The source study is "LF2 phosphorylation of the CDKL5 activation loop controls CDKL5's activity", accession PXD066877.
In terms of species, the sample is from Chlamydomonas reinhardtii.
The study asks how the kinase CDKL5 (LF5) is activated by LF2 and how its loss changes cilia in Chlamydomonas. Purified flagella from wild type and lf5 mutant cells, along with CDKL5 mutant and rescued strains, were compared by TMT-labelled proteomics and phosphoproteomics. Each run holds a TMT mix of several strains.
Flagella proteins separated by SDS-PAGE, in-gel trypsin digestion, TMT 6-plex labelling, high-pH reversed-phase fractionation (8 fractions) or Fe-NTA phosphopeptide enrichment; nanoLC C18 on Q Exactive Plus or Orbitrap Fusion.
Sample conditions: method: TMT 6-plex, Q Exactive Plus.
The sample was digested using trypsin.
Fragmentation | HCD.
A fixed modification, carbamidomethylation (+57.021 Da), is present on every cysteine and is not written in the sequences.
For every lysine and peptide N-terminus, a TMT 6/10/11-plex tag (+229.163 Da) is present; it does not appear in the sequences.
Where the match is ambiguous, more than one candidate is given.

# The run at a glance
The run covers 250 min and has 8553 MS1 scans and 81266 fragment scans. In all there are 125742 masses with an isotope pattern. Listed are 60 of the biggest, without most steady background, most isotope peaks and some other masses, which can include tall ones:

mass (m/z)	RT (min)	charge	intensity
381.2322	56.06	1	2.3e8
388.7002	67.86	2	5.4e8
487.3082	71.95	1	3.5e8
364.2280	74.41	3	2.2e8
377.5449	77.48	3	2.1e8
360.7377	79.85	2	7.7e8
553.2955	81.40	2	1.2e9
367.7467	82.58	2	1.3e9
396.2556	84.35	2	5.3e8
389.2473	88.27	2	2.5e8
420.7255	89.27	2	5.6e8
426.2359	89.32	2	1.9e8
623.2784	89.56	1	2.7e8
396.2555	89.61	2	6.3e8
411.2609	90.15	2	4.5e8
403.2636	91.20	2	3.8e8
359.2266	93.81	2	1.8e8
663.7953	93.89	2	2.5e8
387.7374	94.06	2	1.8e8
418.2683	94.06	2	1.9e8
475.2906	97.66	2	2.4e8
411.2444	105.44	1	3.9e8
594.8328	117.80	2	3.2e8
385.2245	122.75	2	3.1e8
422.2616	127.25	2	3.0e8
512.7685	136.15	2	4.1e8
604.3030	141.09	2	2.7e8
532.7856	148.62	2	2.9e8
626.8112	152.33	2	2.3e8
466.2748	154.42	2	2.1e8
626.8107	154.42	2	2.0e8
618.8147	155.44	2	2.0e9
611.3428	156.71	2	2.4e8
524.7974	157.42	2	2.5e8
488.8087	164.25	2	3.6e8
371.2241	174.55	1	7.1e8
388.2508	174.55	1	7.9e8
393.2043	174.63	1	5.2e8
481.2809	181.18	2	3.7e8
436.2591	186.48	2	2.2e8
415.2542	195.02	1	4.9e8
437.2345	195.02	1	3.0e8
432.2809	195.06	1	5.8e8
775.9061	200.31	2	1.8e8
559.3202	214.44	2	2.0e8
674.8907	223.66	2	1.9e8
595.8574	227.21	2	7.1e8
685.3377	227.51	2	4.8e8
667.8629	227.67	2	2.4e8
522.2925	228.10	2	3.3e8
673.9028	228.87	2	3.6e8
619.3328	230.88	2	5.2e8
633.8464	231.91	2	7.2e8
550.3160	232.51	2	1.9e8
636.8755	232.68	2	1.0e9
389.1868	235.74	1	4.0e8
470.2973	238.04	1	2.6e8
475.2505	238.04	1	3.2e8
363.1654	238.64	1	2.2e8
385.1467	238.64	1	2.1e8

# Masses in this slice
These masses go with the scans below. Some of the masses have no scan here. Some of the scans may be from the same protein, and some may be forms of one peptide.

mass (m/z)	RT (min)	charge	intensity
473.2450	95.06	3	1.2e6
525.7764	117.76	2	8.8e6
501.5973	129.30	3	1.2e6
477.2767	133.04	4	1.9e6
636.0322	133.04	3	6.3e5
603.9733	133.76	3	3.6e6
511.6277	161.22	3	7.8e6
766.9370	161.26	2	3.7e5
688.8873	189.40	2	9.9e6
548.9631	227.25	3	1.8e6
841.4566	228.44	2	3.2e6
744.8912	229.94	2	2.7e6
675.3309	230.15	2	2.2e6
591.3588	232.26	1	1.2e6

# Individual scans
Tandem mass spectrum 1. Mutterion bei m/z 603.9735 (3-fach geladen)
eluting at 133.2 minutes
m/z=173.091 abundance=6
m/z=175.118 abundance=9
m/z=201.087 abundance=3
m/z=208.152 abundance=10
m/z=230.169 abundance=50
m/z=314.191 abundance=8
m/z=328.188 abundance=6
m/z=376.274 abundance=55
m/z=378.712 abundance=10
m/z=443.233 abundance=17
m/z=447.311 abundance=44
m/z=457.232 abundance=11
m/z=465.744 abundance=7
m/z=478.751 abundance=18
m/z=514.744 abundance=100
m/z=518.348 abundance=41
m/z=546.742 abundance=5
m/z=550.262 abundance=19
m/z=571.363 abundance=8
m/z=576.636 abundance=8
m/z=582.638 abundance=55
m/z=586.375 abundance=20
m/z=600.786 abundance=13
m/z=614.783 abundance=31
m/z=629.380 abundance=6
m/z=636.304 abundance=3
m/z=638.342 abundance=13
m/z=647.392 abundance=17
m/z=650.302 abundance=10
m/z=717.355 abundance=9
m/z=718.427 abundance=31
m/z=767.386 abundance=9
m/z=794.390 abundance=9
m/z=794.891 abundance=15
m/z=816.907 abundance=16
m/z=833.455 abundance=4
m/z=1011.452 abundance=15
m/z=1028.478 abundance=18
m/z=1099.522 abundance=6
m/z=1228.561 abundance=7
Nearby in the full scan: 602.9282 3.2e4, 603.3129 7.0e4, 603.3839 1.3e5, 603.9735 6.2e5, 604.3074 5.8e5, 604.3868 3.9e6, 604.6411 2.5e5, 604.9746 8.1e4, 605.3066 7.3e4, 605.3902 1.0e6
Match: M(+15.99)RGEEEDAEAAK
Confidence: 99%
Ion assignments: 230.169 (cleaved tag) | 376.274 (y1) | 447.311 (y2) | 518.348 (y3) | 546.742 (b7 2+) | 582.638 (parent-CH4SO 3+) | 629.380 (y4-H2O) | 647.392 (y4) | 717.355 (y11 2+) | 718.427 (y5) | 833.455 (y6) | 1028.478 (b7-CH4SO) | 1099.522 (b8-CH4SO) | 1228.561 (b9-CH4SO)

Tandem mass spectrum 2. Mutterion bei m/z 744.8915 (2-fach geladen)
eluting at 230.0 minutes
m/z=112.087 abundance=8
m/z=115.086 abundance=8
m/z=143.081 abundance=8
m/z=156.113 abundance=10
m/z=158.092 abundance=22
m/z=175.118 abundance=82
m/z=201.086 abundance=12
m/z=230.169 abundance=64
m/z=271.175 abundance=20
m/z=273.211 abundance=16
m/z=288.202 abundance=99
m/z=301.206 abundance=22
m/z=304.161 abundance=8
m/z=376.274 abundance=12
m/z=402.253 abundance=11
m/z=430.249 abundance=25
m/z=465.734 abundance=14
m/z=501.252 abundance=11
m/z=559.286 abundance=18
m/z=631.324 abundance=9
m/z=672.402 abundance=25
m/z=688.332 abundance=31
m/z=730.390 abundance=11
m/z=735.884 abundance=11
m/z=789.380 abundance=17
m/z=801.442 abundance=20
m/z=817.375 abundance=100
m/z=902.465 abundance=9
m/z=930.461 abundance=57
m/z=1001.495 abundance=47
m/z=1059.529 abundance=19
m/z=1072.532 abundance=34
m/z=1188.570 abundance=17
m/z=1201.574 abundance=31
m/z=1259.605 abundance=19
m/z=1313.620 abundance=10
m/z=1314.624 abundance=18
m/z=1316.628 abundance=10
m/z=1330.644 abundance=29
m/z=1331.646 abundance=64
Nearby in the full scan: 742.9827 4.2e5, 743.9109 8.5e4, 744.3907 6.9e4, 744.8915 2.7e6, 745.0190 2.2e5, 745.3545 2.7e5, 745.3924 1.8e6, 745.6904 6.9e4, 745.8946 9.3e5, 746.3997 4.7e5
Match: AEEEELAAELR
Confidence: 99%
Ion assignments: 112.087 (R-NH3 immonium) | 115.086 (int(AA-CO)) | 143.081 (int(AA)) | 158.092 (y1-NH3) | 175.118 (y1) | 201.086 (int(AE)) | 230.169 (cleaved tag) | 271.175 (y2-NH3) | 273.211 (a1) | 288.202 (y2) | 301.206 (b1) | 402.253 (a2) | 430.249 (b2) | 559.286 (b3) | 672.402 (y6) | 688.332 (b4) | 735.884 (parent-H2O 2+) | 789.380 (a5) | 801.442 (y7) | 817.375 (b5) | 902.465 (a6) | 930.461 (b6) | 1001.495 (b7) | 1059.529 (y9) | 1072.532 (b8) | 1188.570 (y10) | 1201.574 (b9)

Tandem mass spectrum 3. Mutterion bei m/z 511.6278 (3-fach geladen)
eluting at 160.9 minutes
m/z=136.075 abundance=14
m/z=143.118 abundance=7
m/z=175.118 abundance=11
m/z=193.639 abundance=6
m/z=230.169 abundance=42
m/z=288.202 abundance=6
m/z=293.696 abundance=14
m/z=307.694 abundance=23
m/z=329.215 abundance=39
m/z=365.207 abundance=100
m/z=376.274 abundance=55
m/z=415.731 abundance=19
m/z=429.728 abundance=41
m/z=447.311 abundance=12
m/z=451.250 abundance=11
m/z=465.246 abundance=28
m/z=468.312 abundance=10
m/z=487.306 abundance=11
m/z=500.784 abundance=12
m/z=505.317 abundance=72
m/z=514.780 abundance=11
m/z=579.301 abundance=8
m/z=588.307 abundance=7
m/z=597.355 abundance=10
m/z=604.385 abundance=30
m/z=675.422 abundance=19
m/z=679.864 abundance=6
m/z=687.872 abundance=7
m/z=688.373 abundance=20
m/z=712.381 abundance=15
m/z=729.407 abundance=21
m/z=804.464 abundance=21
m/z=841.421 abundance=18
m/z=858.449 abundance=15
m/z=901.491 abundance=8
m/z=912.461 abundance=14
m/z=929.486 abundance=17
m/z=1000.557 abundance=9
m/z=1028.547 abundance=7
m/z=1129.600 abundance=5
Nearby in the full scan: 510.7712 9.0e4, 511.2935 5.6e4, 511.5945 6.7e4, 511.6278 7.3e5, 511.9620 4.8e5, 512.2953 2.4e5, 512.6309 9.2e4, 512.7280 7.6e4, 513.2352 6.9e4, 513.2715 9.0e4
Match: RVEDEAVEK
Confidence: 99%
Ion assignments: 193.639 (b1 2+) | 230.169 (cleaved tag) | 307.694 (b3 2+) | 365.207 (b4 2+) | 376.274 (y1) | 429.728 (b5 2+) | 465.246 (b6 2+) | 468.312 (b2-NH3) | 487.306 (y2-H2O) | 505.317 (y2) | 514.780 (b7 2+) | 579.301 (b8 2+) | 597.355 (b3-NH3) | 604.385 (y3) | 675.422 (y4) | 712.381 (b4-NH3) | 729.407 (b4) | 804.464 (y5) | 841.421 (b5-NH3) | 858.449 (b5) | 901.491 (a6) | 912.461 (b6-NH3) | 929.486 (b6) | 1000.557 (a7) | 1028.547 (b7) | 1129.600 (y8-H2O)

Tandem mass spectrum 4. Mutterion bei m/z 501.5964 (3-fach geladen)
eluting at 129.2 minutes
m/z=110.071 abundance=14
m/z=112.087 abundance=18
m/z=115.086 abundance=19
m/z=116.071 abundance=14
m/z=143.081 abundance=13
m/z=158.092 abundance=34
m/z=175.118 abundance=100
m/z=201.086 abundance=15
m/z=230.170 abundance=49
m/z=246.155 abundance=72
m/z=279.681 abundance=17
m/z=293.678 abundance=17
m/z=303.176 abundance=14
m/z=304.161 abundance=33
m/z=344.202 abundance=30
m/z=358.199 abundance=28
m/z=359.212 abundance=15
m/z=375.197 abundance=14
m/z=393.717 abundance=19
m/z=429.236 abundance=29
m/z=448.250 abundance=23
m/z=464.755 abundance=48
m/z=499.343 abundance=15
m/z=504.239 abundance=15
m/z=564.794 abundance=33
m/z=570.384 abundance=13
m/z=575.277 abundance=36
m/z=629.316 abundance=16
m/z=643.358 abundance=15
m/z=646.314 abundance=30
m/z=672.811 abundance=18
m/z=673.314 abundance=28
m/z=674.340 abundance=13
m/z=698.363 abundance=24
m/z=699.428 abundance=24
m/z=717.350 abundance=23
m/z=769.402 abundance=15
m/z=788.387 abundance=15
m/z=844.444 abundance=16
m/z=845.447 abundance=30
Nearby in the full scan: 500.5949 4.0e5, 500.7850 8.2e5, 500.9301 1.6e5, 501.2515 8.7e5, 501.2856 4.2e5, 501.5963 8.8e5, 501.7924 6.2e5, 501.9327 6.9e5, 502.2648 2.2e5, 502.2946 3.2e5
Match: RAEEAAAAEEAR
Confidence: 99%
Ion assignments: 112.087 (R-NH3 immonium) | 115.086 (int(AA-CO)) | 143.081 (int(AA)) | 158.092 (y1-NH3) | 175.118 (y1) | 201.086 (int(AE)) | 230.170 (cleaved tag) | 246.155 (y2) | 293.678 (b3 2+) | 358.199 (b4 2+) | 375.197 (y3) | 393.717 (b5 2+) | 429.236 (b6 2+) | 464.755 (b7 2+) | 504.239 (y4) | 564.794 (b9 2+) | 575.277 (y5) | 629.316 (b10 2+) | 646.314 (y6) | 698.363 (b4-NH3) | 717.350 (y7) | 769.402 (b5-NH3) | 788.387 (y8)

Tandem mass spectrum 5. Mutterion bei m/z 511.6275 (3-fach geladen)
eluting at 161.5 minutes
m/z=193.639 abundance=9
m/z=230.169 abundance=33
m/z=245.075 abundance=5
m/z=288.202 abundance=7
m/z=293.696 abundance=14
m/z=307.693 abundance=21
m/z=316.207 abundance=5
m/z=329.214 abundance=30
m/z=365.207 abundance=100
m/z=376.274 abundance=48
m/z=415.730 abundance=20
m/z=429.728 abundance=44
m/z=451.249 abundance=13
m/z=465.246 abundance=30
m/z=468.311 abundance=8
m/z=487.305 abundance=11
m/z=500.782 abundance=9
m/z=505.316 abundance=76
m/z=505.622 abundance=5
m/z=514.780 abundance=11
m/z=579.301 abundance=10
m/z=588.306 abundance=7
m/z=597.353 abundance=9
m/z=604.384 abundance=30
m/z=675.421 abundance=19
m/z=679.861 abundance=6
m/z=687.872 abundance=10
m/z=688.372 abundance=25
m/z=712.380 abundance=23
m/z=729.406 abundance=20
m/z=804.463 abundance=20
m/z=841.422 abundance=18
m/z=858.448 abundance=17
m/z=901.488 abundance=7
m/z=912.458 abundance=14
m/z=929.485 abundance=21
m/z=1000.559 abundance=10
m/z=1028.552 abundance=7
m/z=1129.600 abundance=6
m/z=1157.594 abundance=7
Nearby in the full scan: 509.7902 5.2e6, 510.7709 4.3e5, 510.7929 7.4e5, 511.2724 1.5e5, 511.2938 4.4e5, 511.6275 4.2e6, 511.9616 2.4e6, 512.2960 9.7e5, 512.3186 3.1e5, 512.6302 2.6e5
Same precursor as scan 3. Recurring here: that scan's b7, b7 2+, b8 2+, y1, y2, y3, y4 and y5.
Match: RVEDEAVEK
Confidence: 99%
Ion assignments: 193.639 (b1 2+) | 230.169 (cleaved tag) | 245.075 (int(ED)) | 307.693 (b3 2+) | 365.207 (b4 2+) | 376.274 (y1) | 429.728 (b5 2+) | 465.246 (b6 2+) | 468.311 (b2-NH3) | 487.305 (y2-H2O) | 505.316 (y2) | 505.622 (parent-H2O 3+) | 514.780 (b7 2+) | 579.301 (b8 2+) | 597.353 (b3-NH3) | 604.384 (y3) | 675.421 (y4) | 712.380 (b4-NH3) | 729.406 (b4) | 804.463 (y5) | 841.422 (b5-NH3) | 858.448 (b5) | 901.488 (a6) | 912.458 (b6-NH3) | 929.485 (b6) | 1000.559 (a7) | 1028.552 (b7) | 1129.600 (a8) | 1157.594 (b8)

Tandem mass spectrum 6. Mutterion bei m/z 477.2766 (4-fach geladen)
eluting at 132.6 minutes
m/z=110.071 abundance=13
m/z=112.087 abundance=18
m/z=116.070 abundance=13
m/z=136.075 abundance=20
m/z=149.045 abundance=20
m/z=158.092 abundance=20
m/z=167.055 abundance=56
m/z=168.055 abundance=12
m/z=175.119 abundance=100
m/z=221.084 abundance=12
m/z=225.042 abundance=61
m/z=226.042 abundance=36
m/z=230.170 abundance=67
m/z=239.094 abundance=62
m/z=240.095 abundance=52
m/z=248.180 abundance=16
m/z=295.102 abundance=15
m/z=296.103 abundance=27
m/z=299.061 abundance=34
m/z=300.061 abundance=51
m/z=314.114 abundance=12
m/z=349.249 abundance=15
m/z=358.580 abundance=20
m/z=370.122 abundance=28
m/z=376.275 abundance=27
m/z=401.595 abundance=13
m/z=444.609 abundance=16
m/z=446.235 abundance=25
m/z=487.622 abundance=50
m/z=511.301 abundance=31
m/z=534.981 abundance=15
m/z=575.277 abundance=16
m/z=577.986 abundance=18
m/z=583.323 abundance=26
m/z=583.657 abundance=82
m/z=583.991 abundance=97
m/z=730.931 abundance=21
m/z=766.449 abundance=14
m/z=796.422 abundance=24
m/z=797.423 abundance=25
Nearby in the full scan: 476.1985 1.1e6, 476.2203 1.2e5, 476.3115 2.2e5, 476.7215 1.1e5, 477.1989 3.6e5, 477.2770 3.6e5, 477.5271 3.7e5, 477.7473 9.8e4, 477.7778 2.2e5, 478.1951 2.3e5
Match: KKEEEEAAER
Confidence: 99%
Ion assignments: 112.087 (R-NH3 immonium) | 158.092 (y1-NH3) | 175.119 (y1) | 230.170 (cleaved tag) | 358.580 (b3 3+) | 401.595 (b4 3+) | 444.609 (b5 3+) | 446.235 (y4) | 487.622 (b6 3+) | 511.301 (b7 3+) | 534.981 (b8 3+) | 575.277 (y5) | 730.931 (b6 2+) | 766.449 (b7 2+)

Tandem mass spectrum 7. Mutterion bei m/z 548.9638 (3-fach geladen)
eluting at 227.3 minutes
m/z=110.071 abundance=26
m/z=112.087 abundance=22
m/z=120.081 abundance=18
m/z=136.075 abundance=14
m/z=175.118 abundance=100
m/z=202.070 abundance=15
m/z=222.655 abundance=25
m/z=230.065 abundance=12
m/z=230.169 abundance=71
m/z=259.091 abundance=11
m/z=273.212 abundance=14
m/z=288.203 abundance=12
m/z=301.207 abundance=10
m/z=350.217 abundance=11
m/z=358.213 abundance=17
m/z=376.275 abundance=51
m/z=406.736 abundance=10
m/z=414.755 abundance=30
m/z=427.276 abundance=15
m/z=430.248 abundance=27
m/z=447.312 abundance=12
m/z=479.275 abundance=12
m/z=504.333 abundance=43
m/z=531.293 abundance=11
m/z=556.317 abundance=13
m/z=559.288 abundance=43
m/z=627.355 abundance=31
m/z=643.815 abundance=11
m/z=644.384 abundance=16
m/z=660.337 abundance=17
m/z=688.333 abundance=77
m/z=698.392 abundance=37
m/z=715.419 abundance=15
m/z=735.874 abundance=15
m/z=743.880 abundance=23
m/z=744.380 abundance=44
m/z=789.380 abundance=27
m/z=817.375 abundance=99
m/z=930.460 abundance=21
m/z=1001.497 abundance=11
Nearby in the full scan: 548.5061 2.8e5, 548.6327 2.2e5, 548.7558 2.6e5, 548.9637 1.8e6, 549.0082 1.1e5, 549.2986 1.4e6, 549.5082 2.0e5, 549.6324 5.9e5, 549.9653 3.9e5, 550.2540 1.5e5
Compared with scan 2, this peptide measures about 156.10 Da heavier. Recurring here: that scan's b1, b2, b3, b4, b5, b6, b7 and y1.
Match: AEEEELAAELRR
Confidence: 99%
Ion assignments: 112.087 (R-NH3 immonium) | 175.118 (y1) | 222.655 (y3 2+) | 230.169 (cleaved tag) | 259.091 (int(EE)) | 273.212 (a1) | 301.207 (b1) | 358.213 (y6 2+) | 414.755 (y7 2+) | 427.276 (y3-NH3) | 430.248 (b2) | 479.275 (y8 2+) | 531.293 (a3) | 556.317 (y4-NH3) | 559.288 (b3) | 627.355 (y5-NH3) | 644.384 (y5) | 660.337 (a4) | 688.333 (b4) | 698.392 (y6-NH3) | 715.419 (y6) | 789.380 (a5) | 817.375 (b5) | 930.460 (b6) | 1001.497 (b7)

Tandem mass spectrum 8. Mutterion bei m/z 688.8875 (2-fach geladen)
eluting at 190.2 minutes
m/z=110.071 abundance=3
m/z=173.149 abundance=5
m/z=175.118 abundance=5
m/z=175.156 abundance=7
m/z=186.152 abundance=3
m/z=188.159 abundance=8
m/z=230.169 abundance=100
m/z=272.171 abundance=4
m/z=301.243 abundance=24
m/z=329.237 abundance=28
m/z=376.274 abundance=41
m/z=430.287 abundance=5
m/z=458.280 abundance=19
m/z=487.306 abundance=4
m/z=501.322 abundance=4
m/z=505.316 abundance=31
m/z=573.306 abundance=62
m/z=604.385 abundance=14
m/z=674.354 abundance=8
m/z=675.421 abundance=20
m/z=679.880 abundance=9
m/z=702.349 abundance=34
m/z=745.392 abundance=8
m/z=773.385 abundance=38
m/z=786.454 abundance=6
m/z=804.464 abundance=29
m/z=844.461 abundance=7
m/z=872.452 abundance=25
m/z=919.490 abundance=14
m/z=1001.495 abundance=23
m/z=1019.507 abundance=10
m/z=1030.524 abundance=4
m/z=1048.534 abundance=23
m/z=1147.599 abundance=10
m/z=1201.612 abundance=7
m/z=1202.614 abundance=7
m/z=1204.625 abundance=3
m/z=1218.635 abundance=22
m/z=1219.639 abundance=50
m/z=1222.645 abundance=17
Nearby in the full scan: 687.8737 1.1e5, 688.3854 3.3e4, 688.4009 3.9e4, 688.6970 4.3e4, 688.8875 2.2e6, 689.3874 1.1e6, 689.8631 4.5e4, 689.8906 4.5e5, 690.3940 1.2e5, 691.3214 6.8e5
Relative to scan 5, the neutral mass is about 156.10 Da lighter. Shared peaks include that scan's y1, y2, y3, y4 and y5. Shifted by that mass: that scan's b4 to 573.306 (b3 here), b5 to 702.349 (b4 here), b6 to 773.385 (b5 here), b7 to 872.452 (b6 here), b8 to 1001.495 (b7 here).
Match: VEDEAVEK
Confidence: 99%
Ion assignments: 230.169 (cleaved tag) | 301.243 (a1) | 329.237 (b1) | 376.274 (y1) | 430.287 (a2) | 458.280 (b2) | 487.306 (y2-H2O) | 505.316 (y2) | 573.306 (b3) | 604.385 (y3) | 674.354 (a4) | 675.421 (y4) | 679.880 (parent-H2O 2+) | 702.349 (b4) | 745.392 (a5) | 773.385 (b5) | 786.454 (y5-H2O) | 804.464 (y5) | 844.461 (a6) | 872.452 (b6) | 919.490 (y6) | 1001.495 (b7) | 1030.524 (y7-H2O) | 1048.534 (y7)

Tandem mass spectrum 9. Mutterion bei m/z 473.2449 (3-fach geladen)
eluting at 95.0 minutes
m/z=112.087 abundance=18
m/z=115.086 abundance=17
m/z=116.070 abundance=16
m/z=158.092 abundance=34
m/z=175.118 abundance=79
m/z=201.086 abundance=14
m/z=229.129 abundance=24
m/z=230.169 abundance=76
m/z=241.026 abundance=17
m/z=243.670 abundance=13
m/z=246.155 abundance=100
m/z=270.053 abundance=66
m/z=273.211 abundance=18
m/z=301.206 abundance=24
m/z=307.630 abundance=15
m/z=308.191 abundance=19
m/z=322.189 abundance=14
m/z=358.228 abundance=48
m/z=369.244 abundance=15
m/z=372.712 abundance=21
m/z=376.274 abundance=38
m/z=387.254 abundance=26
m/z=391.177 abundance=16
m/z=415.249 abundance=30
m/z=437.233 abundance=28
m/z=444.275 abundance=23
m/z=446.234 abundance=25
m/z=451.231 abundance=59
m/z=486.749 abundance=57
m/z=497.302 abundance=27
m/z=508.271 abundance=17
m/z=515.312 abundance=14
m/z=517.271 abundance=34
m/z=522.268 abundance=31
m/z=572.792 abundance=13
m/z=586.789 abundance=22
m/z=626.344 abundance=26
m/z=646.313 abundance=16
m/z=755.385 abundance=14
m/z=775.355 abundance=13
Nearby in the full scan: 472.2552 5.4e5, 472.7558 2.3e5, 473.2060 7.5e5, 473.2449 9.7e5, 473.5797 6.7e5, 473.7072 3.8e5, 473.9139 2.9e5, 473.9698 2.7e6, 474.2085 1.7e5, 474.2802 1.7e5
Match: RQEEEAAEAR
Confidence: 99%
Ion assignments: 112.087 (R-NH3 immonium) | 158.092 (y1-NH3) | 175.118 (y1) | 201.086 (int(EA)) | 229.129 (y2-NH3) | 230.169 (cleaved tag) | 246.155 (y2) | 322.189 (b3 2+) | 446.234 (y4) | 451.231 (b5 2+) | 486.749 (b6 2+) | 497.302 (b2-NH3) | 517.271 (y5) | 522.268 (b7 2+) | 586.789 (b8 2+) | 626.344 (b3-NH3) | 646.313 (y6) | 755.385 (b4-NH3) | 775.355 (y7)

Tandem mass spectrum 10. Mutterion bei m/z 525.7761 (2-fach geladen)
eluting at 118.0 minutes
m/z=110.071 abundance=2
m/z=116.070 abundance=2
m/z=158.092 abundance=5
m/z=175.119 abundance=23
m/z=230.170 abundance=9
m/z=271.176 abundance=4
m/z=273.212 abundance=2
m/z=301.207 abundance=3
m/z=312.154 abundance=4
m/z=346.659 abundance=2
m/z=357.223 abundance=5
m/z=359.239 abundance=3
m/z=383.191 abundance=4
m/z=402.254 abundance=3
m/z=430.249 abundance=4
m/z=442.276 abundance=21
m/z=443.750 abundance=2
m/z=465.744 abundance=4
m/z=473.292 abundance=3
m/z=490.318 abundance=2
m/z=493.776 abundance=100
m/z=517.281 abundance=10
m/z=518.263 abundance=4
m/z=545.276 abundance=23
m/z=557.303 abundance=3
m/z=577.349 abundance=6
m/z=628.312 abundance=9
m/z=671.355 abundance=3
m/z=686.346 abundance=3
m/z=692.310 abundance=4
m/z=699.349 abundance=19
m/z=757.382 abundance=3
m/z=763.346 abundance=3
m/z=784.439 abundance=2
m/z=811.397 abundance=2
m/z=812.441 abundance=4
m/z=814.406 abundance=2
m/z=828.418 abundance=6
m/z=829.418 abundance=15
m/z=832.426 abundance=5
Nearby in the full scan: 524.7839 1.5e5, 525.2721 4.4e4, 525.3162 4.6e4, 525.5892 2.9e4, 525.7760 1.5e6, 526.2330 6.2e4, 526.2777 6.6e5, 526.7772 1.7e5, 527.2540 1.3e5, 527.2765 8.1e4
Match: AEDM(+15.99)AIR
Confidence: 85%
Ion assignments: 158.092 (y1-NH3) | 175.119 (y1) | 230.170 (cleaved tag) | 271.176 (y2-NH3) | 273.212 (a1) | 301.207 (b1) | 359.239 (y3) | 402.254 (a2) | 430.249 (b2) | 442.276 (y4-CH4SO) | 493.776 (parent-CH4SO 2+) | 517.281 (a3) | 545.276 (b3) | 557.303 (y5-CH4SO) | 628.312 (b4-CH4SO) | 686.346 (y6-CH4SO) | 692.310 (b4) | 699.349 (b5-CH4SO) | 763.346 (b5)

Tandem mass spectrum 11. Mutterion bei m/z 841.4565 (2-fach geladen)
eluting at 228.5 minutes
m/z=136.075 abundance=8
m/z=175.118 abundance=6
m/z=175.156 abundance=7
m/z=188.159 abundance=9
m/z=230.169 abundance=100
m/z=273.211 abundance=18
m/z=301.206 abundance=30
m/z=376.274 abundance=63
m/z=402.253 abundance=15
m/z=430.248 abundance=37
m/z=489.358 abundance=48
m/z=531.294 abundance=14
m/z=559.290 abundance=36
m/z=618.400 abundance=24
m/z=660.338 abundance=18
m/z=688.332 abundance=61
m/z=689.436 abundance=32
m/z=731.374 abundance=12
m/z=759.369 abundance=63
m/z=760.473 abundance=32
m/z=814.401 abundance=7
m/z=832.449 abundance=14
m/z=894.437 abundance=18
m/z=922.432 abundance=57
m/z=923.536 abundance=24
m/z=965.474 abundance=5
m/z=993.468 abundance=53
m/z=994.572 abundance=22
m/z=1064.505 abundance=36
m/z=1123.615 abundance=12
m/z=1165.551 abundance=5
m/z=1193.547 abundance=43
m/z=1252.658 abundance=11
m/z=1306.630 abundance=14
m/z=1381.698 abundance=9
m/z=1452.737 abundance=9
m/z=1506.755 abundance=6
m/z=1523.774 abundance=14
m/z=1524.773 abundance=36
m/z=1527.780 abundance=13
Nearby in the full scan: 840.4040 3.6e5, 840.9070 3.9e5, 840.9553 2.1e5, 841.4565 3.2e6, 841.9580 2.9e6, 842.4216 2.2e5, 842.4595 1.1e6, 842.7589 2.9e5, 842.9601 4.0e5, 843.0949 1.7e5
Match: AEEEAYAAELK
Confidence: 99%
Ion assignments: 136.075 (Y immonium) | 230.169 (cleaved tag) | 273.211 (a1) | 301.206 (b1) | 376.274 (y1) | 402.253 (a2) | 430.248 (b2) | 489.358 (y2) | 531.294 (a3) | 559.290 (b3) | 618.400 (y3) | 660.338 (a4) | 688.332 (b4) | 689.436 (y4) | 731.374 (a5) | 759.369 (b5) | 760.473 (y5) | 832.449 (parent-H2O 2+) | 894.437 (a6) | 922.432 (b6) | 923.536 (y6) | 965.474 (a7) | 993.468 (b7) | 994.572 (y7) | 1064.505 (b8) | 1123.615 (y8) | 1165.551 (a9) | 1193.547 (b9) | 1252.658 (y9) | 1306.630 (b10) | 1381.698 (y10)

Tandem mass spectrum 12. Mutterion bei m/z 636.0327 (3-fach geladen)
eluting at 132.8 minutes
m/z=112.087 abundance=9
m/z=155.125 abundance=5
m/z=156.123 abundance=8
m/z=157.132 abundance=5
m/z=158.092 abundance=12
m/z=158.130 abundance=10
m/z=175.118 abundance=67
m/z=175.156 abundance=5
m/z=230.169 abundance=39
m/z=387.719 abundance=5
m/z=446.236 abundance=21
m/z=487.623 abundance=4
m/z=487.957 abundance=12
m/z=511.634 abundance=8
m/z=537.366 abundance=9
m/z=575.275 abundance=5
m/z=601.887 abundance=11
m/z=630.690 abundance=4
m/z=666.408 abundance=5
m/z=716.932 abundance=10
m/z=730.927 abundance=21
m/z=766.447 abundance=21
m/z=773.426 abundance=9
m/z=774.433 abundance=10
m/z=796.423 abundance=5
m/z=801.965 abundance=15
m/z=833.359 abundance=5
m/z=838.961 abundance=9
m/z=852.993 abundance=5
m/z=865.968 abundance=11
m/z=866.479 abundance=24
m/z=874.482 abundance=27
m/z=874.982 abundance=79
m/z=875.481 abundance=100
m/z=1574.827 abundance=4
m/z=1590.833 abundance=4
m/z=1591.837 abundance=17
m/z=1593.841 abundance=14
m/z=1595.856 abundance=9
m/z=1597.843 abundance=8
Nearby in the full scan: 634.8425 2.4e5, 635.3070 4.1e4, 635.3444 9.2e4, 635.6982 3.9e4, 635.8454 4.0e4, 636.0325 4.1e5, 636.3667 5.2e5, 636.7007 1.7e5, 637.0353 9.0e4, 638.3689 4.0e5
Same neutral mass as scan 6, in a different charge state and at about the same time. Recurring here: scan 6's b6 2+, b7 2+, y1, y4 and y5.
Match: KKEEEEAAER
Confidence: 99%
Ion assignments: 112.087 (R-NH3 immonium) | 158.092 (y1-NH3) | 175.118 (y1) | 230.169 (cleaved tag) | 446.236 (y4) | 537.366 (b3 2+) | 575.275 (y5) | 601.887 (b4 2+) | 666.408 (b5 2+) | 730.927 (b6 2+) | 766.447 (b7 2+) | 801.965 (b8 2+) | 833.359 (y7) | 866.479 (b9 2+)

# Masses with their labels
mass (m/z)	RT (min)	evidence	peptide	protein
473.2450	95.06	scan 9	RQEEEAAEAR	Uncharacterized protein (A0A2K3D8S7)
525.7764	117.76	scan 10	AEDM(+15.99)AIR	Uncharacterized protein (A0A2K3D8S7)
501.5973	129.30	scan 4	RAEEAAAAEEAR	Uncharacterized protein (A0A2K3D8S7)
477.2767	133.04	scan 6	KKEEEEAAER	Uncharacterized protein (A0A2K3D8S7)
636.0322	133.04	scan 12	KKEEEEAAER	Uncharacterized protein (A0A2K3D8S7)
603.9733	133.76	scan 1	M(+15.99)RGEEEDAEAAK	Uncharacterized protein (A0A2K3D8S7)
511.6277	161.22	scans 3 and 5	RVEDEAVEK	Uncharacterized protein (A0A2K3D8S7)
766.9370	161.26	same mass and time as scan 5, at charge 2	RVEDEAVEK	Uncharacterized protein (A0A2K3D8S7)
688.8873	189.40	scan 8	VEDEAVEK	Uncharacterized protein (A0A2K3D8S7)
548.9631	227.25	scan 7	AEEEELAAELRR	Uncharacterized protein (A0A2K3D8S7)
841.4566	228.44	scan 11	AEEEAYAAELK	Uncharacterized protein (A0A2K3D8S7)
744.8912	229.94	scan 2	AEEEELAAELR	Uncharacterized protein (A0A2K3D8S7)
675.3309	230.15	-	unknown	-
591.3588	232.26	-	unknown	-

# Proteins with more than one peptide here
- Scans 1, 2, 3, 4, 5, 6, 7, 8, 9, 10, 11 and 12: 10 peptides of Uncharacterized protein (CHLRE_11g482001v5, A0A2K3D8S7). These scans cover residues 134-145, 159-168, 170-191, 199-209, 221-232, 264-272 and 276-282 of its 1101 residues.